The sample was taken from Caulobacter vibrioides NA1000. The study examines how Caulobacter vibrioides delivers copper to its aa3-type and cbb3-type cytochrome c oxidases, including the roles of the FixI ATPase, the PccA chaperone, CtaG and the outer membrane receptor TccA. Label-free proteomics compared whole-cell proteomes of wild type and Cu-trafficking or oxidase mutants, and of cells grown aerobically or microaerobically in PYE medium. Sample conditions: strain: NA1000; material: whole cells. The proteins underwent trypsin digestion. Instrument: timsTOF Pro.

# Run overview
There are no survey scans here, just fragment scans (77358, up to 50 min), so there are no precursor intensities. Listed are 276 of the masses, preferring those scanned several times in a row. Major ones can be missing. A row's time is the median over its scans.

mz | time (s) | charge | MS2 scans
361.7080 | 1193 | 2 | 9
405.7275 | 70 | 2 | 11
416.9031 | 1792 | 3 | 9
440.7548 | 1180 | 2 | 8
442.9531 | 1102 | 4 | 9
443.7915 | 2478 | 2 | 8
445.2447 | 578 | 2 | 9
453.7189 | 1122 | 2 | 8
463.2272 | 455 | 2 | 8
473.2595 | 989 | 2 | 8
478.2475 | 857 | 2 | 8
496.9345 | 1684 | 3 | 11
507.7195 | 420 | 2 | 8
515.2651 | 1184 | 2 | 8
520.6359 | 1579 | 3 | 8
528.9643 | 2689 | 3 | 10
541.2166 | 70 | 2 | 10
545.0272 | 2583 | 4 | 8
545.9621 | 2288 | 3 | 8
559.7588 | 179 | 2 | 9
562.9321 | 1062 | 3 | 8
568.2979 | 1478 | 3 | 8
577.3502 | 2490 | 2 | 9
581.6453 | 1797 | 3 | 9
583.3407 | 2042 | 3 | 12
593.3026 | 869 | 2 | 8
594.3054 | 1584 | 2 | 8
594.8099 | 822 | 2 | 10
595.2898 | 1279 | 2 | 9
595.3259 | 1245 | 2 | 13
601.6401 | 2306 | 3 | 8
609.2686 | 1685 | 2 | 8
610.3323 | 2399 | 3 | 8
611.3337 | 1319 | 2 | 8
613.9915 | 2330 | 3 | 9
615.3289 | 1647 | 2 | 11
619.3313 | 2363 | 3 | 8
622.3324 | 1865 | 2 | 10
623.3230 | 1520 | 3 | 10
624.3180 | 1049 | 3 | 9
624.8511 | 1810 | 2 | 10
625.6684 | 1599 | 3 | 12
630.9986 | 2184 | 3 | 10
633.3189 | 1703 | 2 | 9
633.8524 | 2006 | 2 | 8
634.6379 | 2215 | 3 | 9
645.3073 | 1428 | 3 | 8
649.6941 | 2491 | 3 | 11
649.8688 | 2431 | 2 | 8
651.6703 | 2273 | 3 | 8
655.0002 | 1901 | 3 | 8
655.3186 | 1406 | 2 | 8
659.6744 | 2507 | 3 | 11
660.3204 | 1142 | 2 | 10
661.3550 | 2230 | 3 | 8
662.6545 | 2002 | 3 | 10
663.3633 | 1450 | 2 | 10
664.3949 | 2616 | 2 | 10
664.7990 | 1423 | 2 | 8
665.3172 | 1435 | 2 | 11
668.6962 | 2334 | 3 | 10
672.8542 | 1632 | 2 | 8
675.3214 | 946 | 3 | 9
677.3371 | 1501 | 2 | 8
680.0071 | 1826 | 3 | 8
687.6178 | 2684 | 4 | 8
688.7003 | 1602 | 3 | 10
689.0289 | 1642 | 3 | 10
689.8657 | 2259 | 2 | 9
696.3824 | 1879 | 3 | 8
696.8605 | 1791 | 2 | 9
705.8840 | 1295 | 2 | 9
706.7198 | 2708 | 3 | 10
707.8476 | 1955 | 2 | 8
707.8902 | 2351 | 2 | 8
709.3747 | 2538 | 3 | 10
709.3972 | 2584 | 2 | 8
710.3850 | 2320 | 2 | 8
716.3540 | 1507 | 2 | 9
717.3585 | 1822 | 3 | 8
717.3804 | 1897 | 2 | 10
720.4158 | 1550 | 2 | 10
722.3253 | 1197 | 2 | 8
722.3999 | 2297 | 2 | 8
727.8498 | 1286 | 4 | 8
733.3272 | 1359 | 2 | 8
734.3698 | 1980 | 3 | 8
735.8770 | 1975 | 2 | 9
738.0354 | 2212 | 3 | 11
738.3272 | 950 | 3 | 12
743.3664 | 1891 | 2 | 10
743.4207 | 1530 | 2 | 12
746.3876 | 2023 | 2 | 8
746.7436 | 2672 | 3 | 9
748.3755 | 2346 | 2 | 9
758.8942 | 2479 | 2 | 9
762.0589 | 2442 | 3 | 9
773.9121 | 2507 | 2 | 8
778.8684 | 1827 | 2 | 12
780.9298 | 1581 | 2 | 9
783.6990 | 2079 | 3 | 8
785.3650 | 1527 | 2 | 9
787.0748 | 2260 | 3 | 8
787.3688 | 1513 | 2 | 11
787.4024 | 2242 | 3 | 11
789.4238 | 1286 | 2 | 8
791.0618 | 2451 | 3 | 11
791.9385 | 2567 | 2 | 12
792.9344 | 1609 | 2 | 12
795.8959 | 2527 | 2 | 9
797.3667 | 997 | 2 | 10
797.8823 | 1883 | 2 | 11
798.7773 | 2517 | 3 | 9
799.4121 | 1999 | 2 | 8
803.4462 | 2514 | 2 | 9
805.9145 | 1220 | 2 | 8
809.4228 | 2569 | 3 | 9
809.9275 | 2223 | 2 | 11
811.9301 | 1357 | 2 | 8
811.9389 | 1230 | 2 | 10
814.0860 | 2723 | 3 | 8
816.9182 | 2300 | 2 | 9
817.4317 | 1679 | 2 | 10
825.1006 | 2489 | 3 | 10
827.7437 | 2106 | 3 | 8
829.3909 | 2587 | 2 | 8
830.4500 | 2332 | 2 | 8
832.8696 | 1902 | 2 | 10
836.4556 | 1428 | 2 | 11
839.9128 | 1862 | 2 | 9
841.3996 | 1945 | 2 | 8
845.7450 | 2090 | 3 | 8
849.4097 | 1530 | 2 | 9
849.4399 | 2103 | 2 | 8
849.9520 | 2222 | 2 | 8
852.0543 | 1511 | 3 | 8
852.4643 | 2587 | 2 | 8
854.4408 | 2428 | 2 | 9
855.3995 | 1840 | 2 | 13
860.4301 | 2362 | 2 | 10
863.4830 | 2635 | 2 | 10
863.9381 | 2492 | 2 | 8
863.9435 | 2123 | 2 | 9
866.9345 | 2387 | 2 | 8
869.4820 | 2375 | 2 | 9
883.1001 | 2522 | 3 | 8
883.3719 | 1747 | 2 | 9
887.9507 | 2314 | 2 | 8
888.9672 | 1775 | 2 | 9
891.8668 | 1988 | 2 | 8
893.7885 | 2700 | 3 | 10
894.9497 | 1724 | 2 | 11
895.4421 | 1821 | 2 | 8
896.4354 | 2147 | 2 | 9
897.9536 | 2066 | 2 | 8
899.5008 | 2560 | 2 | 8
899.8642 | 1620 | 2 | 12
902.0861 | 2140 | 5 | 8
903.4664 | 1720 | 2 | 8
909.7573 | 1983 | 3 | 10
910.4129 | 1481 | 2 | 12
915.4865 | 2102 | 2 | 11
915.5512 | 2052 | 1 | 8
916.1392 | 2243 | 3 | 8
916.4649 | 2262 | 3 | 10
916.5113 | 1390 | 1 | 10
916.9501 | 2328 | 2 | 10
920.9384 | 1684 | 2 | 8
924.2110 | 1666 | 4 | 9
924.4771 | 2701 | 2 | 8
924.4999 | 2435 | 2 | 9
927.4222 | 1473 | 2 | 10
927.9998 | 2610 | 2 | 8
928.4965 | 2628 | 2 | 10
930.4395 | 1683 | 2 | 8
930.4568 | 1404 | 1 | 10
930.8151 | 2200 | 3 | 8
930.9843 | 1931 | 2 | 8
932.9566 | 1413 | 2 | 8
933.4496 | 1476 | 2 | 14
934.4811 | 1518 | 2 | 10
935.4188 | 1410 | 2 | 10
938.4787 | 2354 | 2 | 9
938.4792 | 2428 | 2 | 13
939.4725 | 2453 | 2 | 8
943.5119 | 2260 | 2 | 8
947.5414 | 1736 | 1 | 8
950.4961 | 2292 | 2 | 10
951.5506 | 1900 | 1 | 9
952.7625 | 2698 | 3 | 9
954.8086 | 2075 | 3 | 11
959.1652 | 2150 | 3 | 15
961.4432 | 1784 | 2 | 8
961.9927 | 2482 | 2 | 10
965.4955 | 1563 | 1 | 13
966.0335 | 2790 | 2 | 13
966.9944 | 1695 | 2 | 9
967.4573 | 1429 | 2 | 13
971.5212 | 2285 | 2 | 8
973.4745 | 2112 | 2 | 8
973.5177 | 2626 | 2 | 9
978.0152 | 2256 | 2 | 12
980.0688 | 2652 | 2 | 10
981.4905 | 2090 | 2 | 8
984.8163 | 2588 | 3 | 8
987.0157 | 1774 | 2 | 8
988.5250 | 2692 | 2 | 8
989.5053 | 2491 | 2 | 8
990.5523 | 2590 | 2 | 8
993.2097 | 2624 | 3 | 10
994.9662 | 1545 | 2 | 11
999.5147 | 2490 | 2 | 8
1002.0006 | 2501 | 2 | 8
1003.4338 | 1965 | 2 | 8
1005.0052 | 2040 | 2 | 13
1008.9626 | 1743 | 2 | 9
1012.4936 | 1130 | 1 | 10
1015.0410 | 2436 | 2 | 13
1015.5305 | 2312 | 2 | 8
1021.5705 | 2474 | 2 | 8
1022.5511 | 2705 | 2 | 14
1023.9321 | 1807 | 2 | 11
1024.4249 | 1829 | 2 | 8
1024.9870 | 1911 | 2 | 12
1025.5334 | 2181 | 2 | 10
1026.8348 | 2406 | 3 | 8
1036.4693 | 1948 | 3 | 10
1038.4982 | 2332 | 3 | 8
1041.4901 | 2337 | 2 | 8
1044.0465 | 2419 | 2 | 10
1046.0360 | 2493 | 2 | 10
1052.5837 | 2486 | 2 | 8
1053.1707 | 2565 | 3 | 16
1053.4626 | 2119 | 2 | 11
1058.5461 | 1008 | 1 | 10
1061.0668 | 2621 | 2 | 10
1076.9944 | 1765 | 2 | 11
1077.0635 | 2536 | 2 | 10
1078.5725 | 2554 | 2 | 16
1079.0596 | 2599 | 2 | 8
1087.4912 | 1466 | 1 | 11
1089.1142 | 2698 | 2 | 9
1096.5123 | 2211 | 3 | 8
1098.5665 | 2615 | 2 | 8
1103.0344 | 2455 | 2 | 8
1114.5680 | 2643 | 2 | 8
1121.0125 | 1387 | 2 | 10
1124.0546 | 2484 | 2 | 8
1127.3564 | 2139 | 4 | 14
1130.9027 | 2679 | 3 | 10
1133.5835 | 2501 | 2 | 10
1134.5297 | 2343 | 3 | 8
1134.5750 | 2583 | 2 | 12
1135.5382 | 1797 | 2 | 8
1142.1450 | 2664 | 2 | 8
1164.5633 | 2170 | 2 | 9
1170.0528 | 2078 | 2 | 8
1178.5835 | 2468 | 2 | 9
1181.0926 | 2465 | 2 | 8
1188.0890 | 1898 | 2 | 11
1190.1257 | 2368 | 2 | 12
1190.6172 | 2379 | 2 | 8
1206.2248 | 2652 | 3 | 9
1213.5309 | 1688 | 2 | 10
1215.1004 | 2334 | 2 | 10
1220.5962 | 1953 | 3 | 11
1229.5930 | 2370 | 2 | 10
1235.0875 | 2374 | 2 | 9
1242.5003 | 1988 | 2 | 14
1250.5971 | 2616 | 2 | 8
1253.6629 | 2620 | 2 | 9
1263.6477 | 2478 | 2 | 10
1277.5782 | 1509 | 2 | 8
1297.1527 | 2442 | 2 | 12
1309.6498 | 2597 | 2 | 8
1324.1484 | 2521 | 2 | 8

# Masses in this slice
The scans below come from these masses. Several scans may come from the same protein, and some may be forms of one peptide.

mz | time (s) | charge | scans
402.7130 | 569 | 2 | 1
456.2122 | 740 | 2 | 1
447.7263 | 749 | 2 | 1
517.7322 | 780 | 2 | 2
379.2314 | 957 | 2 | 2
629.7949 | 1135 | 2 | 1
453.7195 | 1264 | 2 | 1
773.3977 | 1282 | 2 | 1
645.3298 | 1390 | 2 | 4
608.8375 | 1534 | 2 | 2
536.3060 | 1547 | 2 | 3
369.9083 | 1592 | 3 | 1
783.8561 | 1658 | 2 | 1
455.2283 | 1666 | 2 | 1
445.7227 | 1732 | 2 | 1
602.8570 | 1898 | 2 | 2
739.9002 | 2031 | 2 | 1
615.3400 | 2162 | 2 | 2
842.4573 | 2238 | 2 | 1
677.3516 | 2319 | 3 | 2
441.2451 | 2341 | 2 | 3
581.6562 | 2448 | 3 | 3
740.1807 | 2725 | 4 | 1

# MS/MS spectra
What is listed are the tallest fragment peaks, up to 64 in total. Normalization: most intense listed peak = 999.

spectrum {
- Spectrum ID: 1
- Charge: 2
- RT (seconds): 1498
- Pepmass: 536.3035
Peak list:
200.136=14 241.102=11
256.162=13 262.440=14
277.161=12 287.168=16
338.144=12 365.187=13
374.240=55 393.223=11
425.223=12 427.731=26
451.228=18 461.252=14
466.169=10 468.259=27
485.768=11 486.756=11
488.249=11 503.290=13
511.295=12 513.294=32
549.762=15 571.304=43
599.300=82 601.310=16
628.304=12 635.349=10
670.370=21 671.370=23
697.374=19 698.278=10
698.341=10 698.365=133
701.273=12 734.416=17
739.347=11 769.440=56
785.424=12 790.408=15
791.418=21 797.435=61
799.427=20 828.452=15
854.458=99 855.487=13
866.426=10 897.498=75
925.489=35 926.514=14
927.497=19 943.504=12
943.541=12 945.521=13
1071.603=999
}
Likeliest peptide: QARKEGVAGR
ID confidence: outside chance
Also possible: AQLDNRVGAK - outside chance
Ion assignments (best match):
943.541  y9
670.370  b6
769.440  b7
897.498  b9
855.487  y8-NH3
926.514  y9-NH3
1071.603  precursor

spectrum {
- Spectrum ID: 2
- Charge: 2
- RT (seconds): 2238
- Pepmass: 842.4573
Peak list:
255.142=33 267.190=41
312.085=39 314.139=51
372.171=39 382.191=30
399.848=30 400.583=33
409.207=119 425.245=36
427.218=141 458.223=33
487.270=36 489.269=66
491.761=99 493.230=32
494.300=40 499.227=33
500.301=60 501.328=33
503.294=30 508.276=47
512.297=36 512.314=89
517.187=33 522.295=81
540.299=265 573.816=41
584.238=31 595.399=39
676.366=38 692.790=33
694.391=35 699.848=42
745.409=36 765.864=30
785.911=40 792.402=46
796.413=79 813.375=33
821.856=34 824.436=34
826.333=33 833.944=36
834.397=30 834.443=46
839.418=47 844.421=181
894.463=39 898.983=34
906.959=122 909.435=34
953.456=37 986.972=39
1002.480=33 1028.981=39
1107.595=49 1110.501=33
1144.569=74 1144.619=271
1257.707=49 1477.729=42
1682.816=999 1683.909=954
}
Likeliest peptide: IPESLPGSAGYIAGVPR
ID confidence: uncertain
From: Beta-glucosidase (CCNA_01019, A0A0H3C8F1), if the peptide is right
Ion assignments:
1144.619  y12
1257.707  y13
785.911  y16²⁺
427.218  b4
540.299  b5
255.142  y2-NH3
409.207  b4-H2O
522.295  b5-H2O
676.366  b7-H2O
834.443  b9-H2O
833.944  precursor-NH3²⁺
1683.909  precursor

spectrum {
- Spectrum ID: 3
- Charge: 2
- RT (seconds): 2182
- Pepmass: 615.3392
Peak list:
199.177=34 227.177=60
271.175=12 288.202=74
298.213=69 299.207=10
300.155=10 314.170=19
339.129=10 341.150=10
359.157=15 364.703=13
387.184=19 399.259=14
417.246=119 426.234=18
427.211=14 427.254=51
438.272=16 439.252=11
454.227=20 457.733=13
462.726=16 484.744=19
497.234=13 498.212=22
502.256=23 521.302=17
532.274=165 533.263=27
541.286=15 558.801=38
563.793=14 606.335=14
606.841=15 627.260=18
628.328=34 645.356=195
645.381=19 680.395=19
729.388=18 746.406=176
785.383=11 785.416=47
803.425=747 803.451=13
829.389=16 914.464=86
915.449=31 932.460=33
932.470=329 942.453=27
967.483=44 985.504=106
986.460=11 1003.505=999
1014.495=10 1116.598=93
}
Likeliest peptide: LLAEGTLDELR
ID confidence: secure
From: ABC transporter ATP-binding protein (CCNA_00881, A0A0H3C816)
Ion assignments:
288.202  y2
417.246  y3
532.274  y4
645.356  y5
746.406  y6
803.425  y7
932.470  y8
1003.505  y9
502.256  y9²⁺
1116.598  y10
558.801  y10²⁺
227.177  b2
298.213  b3
427.254  b4
271.175  y2-NH3
628.328  y5-NH3
729.388  y6-NH3
364.703  y6-H2O²⁺
785.416  y7-H2O
914.464  y8-H2O
915.449  y8-NH3
457.733  y8-H2O²⁺
985.504  y9-H2O
680.395  b7-H2O
199.177  a2
399.259  a4
606.335  precursor-H2O²⁺
314.170  internal LAE
359.157  internal AEGT
606.841  precursor-H2O²⁺ 13C

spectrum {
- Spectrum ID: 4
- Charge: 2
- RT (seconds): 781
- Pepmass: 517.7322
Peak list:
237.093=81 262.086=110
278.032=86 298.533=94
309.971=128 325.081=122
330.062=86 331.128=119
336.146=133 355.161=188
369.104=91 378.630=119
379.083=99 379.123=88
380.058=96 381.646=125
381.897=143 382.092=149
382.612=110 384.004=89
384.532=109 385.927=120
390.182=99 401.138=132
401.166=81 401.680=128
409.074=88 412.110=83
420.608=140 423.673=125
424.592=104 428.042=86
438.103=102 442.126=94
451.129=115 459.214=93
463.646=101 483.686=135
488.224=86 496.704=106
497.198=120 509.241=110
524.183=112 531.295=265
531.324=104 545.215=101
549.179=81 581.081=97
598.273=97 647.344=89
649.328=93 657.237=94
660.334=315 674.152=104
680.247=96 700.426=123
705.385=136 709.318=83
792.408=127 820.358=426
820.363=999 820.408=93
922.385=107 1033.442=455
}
Likeliest peptide: DVC[Carbamidomethyl]ENNGVK
ID confidence: probable
From: Toxin ParE3 (parE3, Q9A4S4)
Ion assignments:
531.295  y5
660.334  y6
820.363  y7
401.680  y7-H2O²⁺

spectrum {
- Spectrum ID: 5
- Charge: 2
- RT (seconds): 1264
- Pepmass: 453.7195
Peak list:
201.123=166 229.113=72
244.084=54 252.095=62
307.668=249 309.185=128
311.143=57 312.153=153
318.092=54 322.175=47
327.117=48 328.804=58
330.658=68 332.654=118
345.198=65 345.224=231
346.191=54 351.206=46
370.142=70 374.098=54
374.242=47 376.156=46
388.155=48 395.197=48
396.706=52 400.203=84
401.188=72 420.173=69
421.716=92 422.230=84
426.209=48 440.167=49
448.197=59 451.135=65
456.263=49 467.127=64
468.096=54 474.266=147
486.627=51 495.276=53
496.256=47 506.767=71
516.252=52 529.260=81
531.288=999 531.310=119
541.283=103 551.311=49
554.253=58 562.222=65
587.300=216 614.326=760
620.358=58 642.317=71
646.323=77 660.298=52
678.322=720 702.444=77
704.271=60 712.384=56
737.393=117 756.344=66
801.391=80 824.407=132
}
Likeliest peptide: DLM[Oxidation]GEGIR
ID confidence: probable
From: 3-hydroxyacyl CoA dehydrogenase (CCNA_00123, A0A0H3C4J0)
Ion assignments:
345.224  y3
474.266  y4
531.288  y5
678.322  y6
376.156  b3
562.222  b5
456.263  y4-H2O
614.326  y6-CH4SO
330.658  y6-H2O²⁺
312.153  b3-CH4SO
201.123  a2

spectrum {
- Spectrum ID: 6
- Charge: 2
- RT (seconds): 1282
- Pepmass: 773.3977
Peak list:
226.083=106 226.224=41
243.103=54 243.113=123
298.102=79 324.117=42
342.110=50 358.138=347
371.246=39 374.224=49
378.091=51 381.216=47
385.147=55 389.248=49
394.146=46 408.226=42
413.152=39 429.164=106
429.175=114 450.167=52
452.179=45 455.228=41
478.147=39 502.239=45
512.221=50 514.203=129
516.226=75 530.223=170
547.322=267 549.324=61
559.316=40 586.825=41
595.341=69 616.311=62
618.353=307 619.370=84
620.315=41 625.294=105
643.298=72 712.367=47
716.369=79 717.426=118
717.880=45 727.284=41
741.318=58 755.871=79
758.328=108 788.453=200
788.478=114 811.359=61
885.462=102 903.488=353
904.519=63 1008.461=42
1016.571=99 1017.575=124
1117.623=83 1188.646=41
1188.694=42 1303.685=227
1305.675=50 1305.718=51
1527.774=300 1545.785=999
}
Likeliest peptide: NQDATIDAVASANKK
ID confidence: secure
From: Beta-glucosidase (CCNA_01019, A0A0H3C8F1)
Ion assignments:
389.248  y3
547.322  y5
618.353  y6
717.426  y7
788.453  y8
903.488  y9
1016.571  y10
1117.623  y11
559.316  y11²⁺
1188.646  y12
1303.685  y13
716.369  y14²⁺
243.113  b2
358.138  b3
429.175  b4
530.223  b5
643.298  b6
758.328  b7
885.462  y9-H2O
226.083  b2-NH3
625.294  b6-H2O
741.318  b7-NH3
811.359  b8-H2O
1545.785  precursor
1017.575  y10 13C

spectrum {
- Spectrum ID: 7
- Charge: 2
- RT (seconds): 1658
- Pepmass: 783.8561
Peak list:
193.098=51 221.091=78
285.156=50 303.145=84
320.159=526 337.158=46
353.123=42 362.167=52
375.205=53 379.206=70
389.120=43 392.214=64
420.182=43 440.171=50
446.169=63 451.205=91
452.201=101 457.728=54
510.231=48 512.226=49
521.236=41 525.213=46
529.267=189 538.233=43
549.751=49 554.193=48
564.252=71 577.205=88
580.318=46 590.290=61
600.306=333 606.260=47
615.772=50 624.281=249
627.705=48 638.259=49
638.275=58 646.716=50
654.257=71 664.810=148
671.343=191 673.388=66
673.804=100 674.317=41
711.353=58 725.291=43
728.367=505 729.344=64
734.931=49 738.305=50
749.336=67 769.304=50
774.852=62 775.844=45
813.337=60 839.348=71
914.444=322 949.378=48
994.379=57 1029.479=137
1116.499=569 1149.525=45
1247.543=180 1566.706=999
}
Likeliest peptide: GYVMSDWGAAHSSAK
ID confidence: secure
From: Beta-glucosidase (CCNA_01019, A0A0H3C8F1)
Ion assignments:
392.214  y4
529.267  y5
600.306  y6
671.343  y7
728.367  y8
914.444  y9
457.728  y9²⁺
1029.479  y10
1116.499  y11
1247.543  y12
624.281  y12²⁺
673.804  y13²⁺
221.091  b2
320.159  b3
451.205  b4
538.233  b5
839.348  b7
711.353  y8-NH3
549.751  y11-H2O²⁺
615.772  y12-NH3²⁺
664.810  y13-H2O²⁺
949.378  b9-H2O
193.098  a2
774.852  precursor-H2O²⁺
446.169  internal SDWG

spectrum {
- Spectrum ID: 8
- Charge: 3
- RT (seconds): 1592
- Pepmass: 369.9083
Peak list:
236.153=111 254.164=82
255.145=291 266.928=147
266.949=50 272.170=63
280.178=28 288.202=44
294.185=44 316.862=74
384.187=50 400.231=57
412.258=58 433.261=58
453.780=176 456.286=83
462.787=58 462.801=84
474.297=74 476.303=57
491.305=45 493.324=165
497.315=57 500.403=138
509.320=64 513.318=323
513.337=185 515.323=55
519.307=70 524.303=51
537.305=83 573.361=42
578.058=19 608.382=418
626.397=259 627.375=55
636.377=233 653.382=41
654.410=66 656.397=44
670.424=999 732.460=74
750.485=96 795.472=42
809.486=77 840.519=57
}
Likeliest peptide: LAPRPVSVLR
ID confidence: favoured
From: DUF885 domain-containing protein (CCNA_03382, A0A0H3CCY9), if the peptide is right
Ion assignments:
288.202  y2
474.297  y4
573.361  y5
670.424  y6
456.286  y4-H2O
809.486  y7-NH3
453.780  y8-NH3²⁺

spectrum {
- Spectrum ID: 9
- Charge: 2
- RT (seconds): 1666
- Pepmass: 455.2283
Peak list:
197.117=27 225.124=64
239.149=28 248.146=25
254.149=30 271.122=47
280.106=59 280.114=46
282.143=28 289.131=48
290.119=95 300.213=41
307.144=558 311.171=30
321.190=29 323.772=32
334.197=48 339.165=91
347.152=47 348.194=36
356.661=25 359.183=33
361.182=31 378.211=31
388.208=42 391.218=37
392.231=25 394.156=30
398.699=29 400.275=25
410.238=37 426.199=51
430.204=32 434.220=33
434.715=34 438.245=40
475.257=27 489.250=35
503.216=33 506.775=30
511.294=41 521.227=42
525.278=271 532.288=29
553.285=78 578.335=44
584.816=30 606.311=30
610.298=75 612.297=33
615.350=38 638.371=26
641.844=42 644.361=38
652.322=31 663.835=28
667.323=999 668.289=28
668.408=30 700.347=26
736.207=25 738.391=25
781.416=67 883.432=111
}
Likeliest peptide: EIGGVFC[Carbamidomethyl]K
ID confidence: secure
From: 3-hydroxyacyl CoA dehydrogenase (CCNA_00123, A0A0H3C4J0)
Ion assignments:
307.144  y2
553.285  y4
610.298  y5
667.323  y6
289.131  y2-H2O
290.119  y2-NH3
225.124  b2-H2O
282.143  b3-H2O
339.165  b4-H2O

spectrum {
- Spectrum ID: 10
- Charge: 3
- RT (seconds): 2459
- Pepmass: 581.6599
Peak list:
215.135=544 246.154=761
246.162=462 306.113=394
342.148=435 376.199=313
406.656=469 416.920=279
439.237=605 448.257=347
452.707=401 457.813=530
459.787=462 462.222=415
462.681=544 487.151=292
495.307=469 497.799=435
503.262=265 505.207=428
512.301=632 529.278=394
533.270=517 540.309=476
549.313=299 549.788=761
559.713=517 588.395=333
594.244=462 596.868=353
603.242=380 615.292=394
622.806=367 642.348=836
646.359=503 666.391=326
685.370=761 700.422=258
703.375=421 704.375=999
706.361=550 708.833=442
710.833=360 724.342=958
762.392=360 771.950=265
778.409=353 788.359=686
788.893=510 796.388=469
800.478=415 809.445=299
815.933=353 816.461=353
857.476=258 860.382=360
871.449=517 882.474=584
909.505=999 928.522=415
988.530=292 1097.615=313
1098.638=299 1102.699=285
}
Likeliest peptide: AKAEELLATLGLASEAR
ID confidence: secure
From: ABC transporter ATP-binding protein (CCNA_00881, A0A0H3C816)
Ion assignments:
246.154  y2
462.222  y4
533.270  y5
646.359  y6
703.375  y7
816.461  y8
988.530  y10
642.348  b6
1097.615  b11
549.313  b11²⁺
685.370  y7-H2O
809.445  b8-NH3
909.505  b9-H2O
540.309  b11-H2O²⁺

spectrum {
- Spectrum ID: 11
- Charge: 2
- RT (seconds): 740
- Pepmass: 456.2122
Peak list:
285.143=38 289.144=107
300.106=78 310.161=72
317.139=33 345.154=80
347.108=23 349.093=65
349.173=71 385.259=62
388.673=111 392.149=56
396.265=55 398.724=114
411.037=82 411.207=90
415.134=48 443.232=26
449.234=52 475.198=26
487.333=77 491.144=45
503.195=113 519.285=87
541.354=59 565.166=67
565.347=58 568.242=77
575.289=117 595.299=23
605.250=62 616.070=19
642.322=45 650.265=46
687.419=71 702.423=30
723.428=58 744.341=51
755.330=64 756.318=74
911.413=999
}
Likeliest peptide: RC[Carbamidomethyl]EGFSR
ID confidence: probable
From: ABC transporter ATP-binding protein (CCNA_00881, A0A0H3C816)
Ion assignments:
317.139  b2
503.195  b4
650.265  b5
289.144  a2
911.413  precursor

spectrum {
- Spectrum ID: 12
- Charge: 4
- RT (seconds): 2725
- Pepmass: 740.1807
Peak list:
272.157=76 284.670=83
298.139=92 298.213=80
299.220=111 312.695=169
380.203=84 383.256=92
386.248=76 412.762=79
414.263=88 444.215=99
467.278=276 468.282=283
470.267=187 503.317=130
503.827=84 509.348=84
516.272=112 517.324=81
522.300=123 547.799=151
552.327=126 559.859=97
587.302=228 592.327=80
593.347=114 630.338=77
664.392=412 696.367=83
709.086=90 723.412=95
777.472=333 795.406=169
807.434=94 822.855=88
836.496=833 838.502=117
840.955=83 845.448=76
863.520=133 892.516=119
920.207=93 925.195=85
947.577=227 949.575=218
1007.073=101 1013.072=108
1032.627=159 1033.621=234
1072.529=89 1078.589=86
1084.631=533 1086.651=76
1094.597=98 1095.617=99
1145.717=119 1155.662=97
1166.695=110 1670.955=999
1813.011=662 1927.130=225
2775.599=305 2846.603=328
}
Likeliest peptide: LADAVRPLPVLAASDVTLAHAVIPHALAR
ID confidence: secure
From: Sulfur carrier protein FdhD (fdhD, A0A0H3C7T3)
Ion assignments:
664.392  y6
777.472  y7
947.577  y9
1084.631  y10
1155.662  y11
1670.955  y16
1813.011  y18
1013.072  y20²⁺
1166.695  y23²⁺
925.195  y27³⁺
470.267  b5
723.412  b7
836.496  b8
467.278  b9²⁺
1032.627  b10
1145.717  b11
272.157  a3

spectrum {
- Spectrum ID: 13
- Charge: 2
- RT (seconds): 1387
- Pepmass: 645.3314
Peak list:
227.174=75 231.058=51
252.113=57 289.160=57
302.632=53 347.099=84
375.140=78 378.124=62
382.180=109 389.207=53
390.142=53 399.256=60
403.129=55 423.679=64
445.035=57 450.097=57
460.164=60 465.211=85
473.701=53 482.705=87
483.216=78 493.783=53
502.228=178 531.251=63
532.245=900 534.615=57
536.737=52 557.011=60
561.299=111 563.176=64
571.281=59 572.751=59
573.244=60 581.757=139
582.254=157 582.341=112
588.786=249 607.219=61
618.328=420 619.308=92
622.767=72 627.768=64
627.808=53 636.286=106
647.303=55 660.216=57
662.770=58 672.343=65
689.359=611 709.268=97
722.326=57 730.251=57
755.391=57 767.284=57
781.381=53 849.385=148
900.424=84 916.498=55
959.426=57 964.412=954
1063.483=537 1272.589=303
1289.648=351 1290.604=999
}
Likeliest peptide: ILVN[Deamidated]C[Carbamidomethyl]AGTGNAAK
ID confidence: secure
From: 3-hydroxyacyl CoA dehydrogenase (CCNA_00123, A0A0H3C4J0)
Ion assignments:
561.299  y6
618.328  y7
689.359  y8
849.385  y9
964.412  y10
482.705  y10²⁺
1063.483  y11
532.245  y11²⁺
588.786  y12²⁺
227.174  b2
672.343  b6
473.701  y10-H2O²⁺
1289.648  precursor
347.099  internal N[Deamidated]C[Carbamidomethyl]A
390.142  internal C[Carbamidomethyl]AGT

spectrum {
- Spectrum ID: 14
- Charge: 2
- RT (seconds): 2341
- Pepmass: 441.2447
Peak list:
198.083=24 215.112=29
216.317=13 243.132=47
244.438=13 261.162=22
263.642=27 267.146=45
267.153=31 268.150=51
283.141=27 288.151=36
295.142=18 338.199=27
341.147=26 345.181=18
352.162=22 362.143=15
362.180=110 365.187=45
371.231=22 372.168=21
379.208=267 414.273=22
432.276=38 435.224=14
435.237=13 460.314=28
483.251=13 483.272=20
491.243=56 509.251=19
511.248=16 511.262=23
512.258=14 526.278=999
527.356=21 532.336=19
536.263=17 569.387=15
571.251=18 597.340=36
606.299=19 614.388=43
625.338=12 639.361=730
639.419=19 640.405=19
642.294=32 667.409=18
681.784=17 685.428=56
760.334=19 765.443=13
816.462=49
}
Likeliest peptide: EIIFFGR
ID confidence: probable
From: TetR-family transcriptional regulator (CCNA_01864, A0A0H3C8D2)
Ion assignments:
379.208  y3
526.278  y4
263.642  y4²⁺
639.361  y5
243.132  b2
215.112  y2-NH3
362.180  y3-NH3
509.251  y4-NH3
261.162  internal IF
295.142  internal FF

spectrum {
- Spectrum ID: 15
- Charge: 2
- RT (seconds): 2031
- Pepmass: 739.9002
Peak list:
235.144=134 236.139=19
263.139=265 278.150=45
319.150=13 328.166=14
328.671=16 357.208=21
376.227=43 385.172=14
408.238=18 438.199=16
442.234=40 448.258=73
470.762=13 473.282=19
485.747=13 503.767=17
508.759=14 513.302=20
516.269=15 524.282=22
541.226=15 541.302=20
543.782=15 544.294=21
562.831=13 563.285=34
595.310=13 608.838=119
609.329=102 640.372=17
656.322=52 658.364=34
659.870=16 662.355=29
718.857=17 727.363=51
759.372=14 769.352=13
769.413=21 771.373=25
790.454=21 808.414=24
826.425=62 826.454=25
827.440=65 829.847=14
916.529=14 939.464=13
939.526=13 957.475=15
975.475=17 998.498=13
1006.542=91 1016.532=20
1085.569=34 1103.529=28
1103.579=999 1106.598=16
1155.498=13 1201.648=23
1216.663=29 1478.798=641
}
Likeliest peptide: YVIPTDKVDAVMK
ID confidence: secure
From: DUF885 domain-containing protein (CCNA_03382, A0A0H3CCY9)
Ion assignments:
278.150  y2
448.258  y4
563.285  y5
662.355  y6
790.454  y7
1006.542  y9
503.767  y9²⁺
1103.579  y10
1216.663  y11
608.838  y11²⁺
658.364  y12²⁺
263.139  b2
376.227  b3
473.282  b4
916.529  b8
516.269  b9²⁺
1201.648  b11
543.782  y10-NH3²⁺
1085.569  b10-NH3
235.144  a2
1478.798  precursor
442.234  internal PTDK
541.302  internal PTDKV
656.322  internal PTDKVD

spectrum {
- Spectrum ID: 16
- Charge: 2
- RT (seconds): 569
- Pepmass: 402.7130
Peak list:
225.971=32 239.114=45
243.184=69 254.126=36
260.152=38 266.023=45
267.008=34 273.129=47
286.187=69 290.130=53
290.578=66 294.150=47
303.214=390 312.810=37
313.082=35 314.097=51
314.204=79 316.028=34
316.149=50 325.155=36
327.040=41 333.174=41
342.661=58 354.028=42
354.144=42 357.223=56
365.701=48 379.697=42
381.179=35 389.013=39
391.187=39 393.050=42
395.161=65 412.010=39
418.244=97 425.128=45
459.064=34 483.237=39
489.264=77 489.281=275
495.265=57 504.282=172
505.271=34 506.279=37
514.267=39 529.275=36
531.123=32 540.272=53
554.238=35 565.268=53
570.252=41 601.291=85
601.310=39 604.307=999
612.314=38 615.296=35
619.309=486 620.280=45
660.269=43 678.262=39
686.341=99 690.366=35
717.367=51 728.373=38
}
Likeliest peptide: SLDADKR
ID confidence: probable
From: Beta-glucosidase (CCNA_01019, A0A0H3C8F1)
Ion assignments:
303.214  y2
418.244  y3
489.281  y4
604.307  y5
316.149  b3
286.187  y2-NH3

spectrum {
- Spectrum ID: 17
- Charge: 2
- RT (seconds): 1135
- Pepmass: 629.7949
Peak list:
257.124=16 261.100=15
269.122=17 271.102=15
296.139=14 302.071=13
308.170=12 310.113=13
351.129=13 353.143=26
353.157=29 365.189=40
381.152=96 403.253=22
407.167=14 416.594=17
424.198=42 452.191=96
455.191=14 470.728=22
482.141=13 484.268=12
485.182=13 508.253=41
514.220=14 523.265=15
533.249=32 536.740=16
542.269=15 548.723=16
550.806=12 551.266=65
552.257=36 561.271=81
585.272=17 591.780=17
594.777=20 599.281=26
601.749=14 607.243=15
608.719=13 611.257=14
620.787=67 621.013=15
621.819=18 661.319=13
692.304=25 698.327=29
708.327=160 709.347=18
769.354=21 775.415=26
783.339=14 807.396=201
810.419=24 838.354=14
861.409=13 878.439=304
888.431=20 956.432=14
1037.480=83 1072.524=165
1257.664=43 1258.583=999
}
Likeliest peptide: ADGHAVFAGEER
ID confidence: secure
From: Sulfur carrier protein FdhD (fdhD, A0A0H3C7T3)
Ion assignments:
561.271  y5
708.327  y6
807.396  y7
878.439  y8
508.253  y9²⁺
1072.524  y10
381.152  b4
452.191  b5
551.266  b6
698.327  b7
769.354  b8
861.409  y8-NH3
585.272  y11-H2O²⁺
533.249  b6-H2O
353.157  a4
424.198  a5
523.265  a6
620.787  precursor-H2O²⁺
1258.583  precursor
308.170  internal HAV
310.113  internal DGH

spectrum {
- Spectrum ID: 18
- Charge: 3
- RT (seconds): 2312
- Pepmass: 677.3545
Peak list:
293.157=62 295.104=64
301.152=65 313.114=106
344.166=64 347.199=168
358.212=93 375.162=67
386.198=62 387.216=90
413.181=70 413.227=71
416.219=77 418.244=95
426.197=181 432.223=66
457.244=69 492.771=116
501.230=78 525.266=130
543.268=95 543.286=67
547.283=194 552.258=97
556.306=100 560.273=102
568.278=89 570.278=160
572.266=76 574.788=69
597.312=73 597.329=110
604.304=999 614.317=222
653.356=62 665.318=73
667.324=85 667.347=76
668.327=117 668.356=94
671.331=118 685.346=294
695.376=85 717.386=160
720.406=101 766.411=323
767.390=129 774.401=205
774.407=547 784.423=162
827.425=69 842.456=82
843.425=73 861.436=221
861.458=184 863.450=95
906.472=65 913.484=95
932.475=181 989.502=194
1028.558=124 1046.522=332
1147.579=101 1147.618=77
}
Likeliest peptide: LDNTVAAVVTGGASGLGEATAR
ID confidence: secure
From: 3-hydroxyacyl CoA dehydrogenase (CCNA_00123, A0A0H3C4J0)
Ion assignments:
347.199  y3
418.244  y4
547.283  y5
604.304  y6
717.386  y7
774.407  y8
861.436  y9
932.475  y10
989.502  y11
1046.522  y12
1147.579  y13
543.286  b5
614.317  b6
685.346  b7
784.423  b8
843.425  y9-H2O
426.197  b4-H2O
525.266  b5-H2O
667.347  b7-H2O
668.327  b7-NH3
766.411  b8-H2O
767.390  b8-NH3

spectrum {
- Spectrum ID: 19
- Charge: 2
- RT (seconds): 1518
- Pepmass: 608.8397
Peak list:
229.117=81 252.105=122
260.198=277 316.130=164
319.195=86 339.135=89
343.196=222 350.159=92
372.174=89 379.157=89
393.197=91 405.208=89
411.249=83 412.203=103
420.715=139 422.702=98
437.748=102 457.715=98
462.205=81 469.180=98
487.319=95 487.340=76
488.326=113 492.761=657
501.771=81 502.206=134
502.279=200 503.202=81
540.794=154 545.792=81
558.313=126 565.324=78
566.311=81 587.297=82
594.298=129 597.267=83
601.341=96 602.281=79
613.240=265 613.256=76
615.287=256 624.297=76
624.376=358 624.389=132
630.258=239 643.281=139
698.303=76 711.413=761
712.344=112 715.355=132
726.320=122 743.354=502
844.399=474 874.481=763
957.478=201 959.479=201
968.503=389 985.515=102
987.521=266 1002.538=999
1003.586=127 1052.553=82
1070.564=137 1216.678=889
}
Likeliest peptide: no confident match

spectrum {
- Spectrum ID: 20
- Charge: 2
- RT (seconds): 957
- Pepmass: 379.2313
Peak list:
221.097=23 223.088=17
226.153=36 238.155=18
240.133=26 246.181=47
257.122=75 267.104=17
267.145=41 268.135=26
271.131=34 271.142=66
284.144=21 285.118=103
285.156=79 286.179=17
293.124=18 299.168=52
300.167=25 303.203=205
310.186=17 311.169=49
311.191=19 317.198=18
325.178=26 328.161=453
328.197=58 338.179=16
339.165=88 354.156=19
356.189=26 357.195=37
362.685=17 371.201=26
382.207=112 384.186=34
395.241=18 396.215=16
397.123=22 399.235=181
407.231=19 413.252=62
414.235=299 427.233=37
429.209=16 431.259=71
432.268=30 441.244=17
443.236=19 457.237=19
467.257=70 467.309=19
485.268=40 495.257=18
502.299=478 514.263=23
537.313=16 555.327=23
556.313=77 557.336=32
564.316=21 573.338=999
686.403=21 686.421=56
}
Likeliest peptide: ALAAQGVK
ID confidence: secure
From: 3-hydroxyacyl CoA dehydrogenase (CCNA_00123, A0A0H3C4J0)
Ion assignments:
246.181  y2
303.203  y3
431.259  y4
502.299  y5
573.338  y6
686.421  y7
286.179  y3-NH3
413.252  y4-H2O
414.235  y4-NH3
485.268  y5-NH3
556.313  y6-NH3
238.155  b3-H2O
495.257  b6-NH3
257.122  internal AQG
271.142  internal AAQ
285.156  internal QGV
328.161  internal AAQG

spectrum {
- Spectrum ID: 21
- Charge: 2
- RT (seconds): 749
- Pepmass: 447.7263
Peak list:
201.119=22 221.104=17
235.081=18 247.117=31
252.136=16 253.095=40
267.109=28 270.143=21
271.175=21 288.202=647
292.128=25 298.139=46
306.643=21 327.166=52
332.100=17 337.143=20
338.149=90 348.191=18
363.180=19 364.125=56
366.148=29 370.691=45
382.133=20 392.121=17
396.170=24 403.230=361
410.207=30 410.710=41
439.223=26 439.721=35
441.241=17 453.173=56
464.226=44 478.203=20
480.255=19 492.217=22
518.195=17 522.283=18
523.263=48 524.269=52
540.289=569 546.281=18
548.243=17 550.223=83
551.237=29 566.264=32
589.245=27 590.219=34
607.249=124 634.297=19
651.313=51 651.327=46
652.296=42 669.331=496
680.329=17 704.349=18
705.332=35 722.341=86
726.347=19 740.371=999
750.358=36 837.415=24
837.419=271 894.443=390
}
Likeliest peptide: GPAEHDLR
ID confidence: secure
From: TetR-family transcriptional regulator (CCNA_01864, A0A0H3C8D2)
Ion assignments:
288.202  y2
403.230  y3
540.289  y4
669.331  y5
740.371  y6
370.691  y6²⁺
837.419  y7
492.217  b5
607.249  b6
271.175  y2-NH3
522.283  y4-H2O
523.263  y4-NH3
651.327  y5-H2O
652.296  y5-NH3
410.207  y7-H2O²⁺
589.245  b6-H2O
464.226  a5
894.443  precursor
253.095  internal HD
267.109  internal EH
298.139  internal PAE
364.125  internal EHD-H2O
382.133  internal EHD
453.173  internal AEHD
550.223  internal PAEHD

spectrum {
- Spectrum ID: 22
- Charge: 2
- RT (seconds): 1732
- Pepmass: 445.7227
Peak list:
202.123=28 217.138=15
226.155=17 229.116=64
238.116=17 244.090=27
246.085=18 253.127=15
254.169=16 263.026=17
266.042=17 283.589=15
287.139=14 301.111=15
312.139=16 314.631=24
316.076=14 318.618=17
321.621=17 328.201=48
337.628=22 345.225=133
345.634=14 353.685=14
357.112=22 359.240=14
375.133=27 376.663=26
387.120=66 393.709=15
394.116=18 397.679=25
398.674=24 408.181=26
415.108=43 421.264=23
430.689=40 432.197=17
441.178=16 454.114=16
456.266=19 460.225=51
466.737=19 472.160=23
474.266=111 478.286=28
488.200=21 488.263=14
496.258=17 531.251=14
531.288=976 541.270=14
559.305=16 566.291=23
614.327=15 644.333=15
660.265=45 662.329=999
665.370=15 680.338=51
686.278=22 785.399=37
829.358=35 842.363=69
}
Relative to scan 5, the neutral mass is about 15.99 Da lighter. The peaks in common include scan 5's y3, y4 and y5. Shifted by that mass: that scan's y6 to 662.329.
Likeliest peptide: DLMGEGIR
ID confidence: secure
From: 3-hydroxyacyl CoA dehydrogenase (CCNA_00123, A0A0H3C4J0)
Ion assignments:
345.225  y3
474.266  y4
531.288  y5
662.329  y6
229.116  b2
328.201  y3-NH3
375.133  internal MGEG

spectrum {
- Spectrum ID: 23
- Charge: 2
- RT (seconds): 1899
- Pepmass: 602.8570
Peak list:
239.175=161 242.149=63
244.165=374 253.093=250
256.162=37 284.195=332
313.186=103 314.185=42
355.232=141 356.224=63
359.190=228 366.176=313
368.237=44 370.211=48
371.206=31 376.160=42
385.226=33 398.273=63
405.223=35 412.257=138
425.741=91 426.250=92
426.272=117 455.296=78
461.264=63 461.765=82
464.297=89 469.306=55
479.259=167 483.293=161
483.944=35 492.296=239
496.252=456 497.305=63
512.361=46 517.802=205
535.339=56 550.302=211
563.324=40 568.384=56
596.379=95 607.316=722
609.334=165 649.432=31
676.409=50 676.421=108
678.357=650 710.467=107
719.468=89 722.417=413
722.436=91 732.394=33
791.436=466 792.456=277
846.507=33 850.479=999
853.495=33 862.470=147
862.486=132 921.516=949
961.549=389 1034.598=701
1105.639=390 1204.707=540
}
Likeliest peptide: VALAGALIHDPK
ID confidence: secure
From: ABC transporter ATP-binding protein (CCNA_00881, A0A0H3C816)
Ion assignments:
244.165  y2
359.190  y3
496.252  y4
609.334  y5
722.417  y6
850.479  y8
425.741  y8²⁺
921.516  y9
461.264  y9²⁺
1034.598  y10
517.802  y10²⁺
1105.639  y11
284.195  b3
355.232  b4
412.257  b5
483.293  b6
596.379  b7
846.507  b9
961.549  b10
455.296  a6
568.384  a7
1204.707  precursor
242.149  internal LAG
253.093  internal HD
313.186  internal ALAG
366.176  internal IHD
479.259  internal LIHD

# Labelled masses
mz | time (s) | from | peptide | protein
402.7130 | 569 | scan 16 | SLDADKR | Beta-glucosidase (A0A0H3C8F1)
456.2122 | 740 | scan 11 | RC[Carbamidomethyl]EGFSR | ABC transporter ATP-binding protein (A0A0H3C816)
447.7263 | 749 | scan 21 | GPAEHDLR | TetR-family transcriptional regulator (A0A0H3C8D2)
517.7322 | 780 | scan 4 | DVC[Carbamidomethyl]ENNGVK | parE3
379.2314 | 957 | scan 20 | ALAAQGVK | 3-hydroxyacyl CoA dehydrogenase (A0A0H3C4J0)
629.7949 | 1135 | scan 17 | ADGHAVFAGEER | fdhD
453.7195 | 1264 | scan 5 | DLM[Oxidation]GEGIR | 3-hydroxyacyl CoA dehydrogenase (A0A0H3C4J0)
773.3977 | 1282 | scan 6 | NQDATIDAVASANKK | Beta-glucosidase (A0A0H3C8F1)
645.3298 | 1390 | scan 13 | ILVN[Deamidated]C[Carbamidomethyl]AGTGNAAK | 3-hydroxyacyl CoA dehydrogenase (A0A0H3C4J0)
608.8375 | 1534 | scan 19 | not assigned | -
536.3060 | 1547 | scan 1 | QARKEGVAGR (only a guess) | -
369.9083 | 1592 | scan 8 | LAPRPVSVLR (uncertain) | DUF885 domain-containing protein (A0A0H3CCY9), if the peptide is right
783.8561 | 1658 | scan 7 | GYVMSDWGAAHSSAK | Beta-glucosidase (A0A0H3C8F1)
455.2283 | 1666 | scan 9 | EIGGVFC[Carbamidomethyl]K | 3-hydroxyacyl CoA dehydrogenase (A0A0H3C4J0)
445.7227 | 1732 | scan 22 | DLMGEGIR | 3-hydroxyacyl CoA dehydrogenase (A0A0H3C4J0)
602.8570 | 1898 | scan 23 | VALAGALIHDPK | ABC transporter ATP-binding protein (A0A0H3C816)
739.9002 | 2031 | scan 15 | YVIPTDKVDAVMK | DUF885 domain-containing protein (A0A0H3CCY9)
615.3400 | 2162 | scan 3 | LLAEGTLDELR | ABC transporter ATP-binding protein (A0A0H3C816)
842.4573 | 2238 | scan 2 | IPESLPGSAGYIAGVPR (uncertain) | Beta-glucosidase (A0A0H3C8F1), if the peptide is right
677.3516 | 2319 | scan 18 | LDNTVAAVVTGGASGLGEATAR | 3-hydroxyacyl CoA dehydrogenase (A0A0H3C4J0)
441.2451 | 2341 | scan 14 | EIIFFGR | TetR-family transcriptional regulator (A0A0H3C8D2)
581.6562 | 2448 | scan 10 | AKAEELLATLGLASEAR | ABC transporter ATP-binding protein (A0A0H3C816)
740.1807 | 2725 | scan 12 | LADAVRPLPVLAASDVTLAHAVIPHALAR | fdhD

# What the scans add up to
- Scans 3, 10, 11 and 23: 4 peptides of ABC transporter ATP-binding protein (CCNA_00881, A0A0H3C816). These scans cover residues 117-133, 135-141, 147-158 and 216-226 of its 250 residues.
- Scans 5, 9, 13, 18, 20 and 22: 5 peptides of 3-hydroxyacyl CoA dehydrogenase (CCNA_00123, A0A0H3C4J0). These scans cover residues 3-32, 49-56, 81-93 and 183-190 of its 260 residues.
- Scans 6, 7 and 16: 3 peptides of Beta-glucosidase (CCNA_01019, A0A0H3C8F1). These scans cover residues 46-52, 286-300 and 509-523 of its 758 residues. Scan 2 may belong here too.
- Scans 12 and 17: 2 peptides of Sulfur carrier protein FdhD (fdhD, A0A0H3C7T3). These scans cover residues 117-145 and 252-263 of its 272 residues.
- Scans 14 and 21: 2 peptides of TetR-family transcriptional regulator (CCNA_01864, A0A0H3C8D2). These scans cover residues 15-22 and 146-152 of its 207 residues.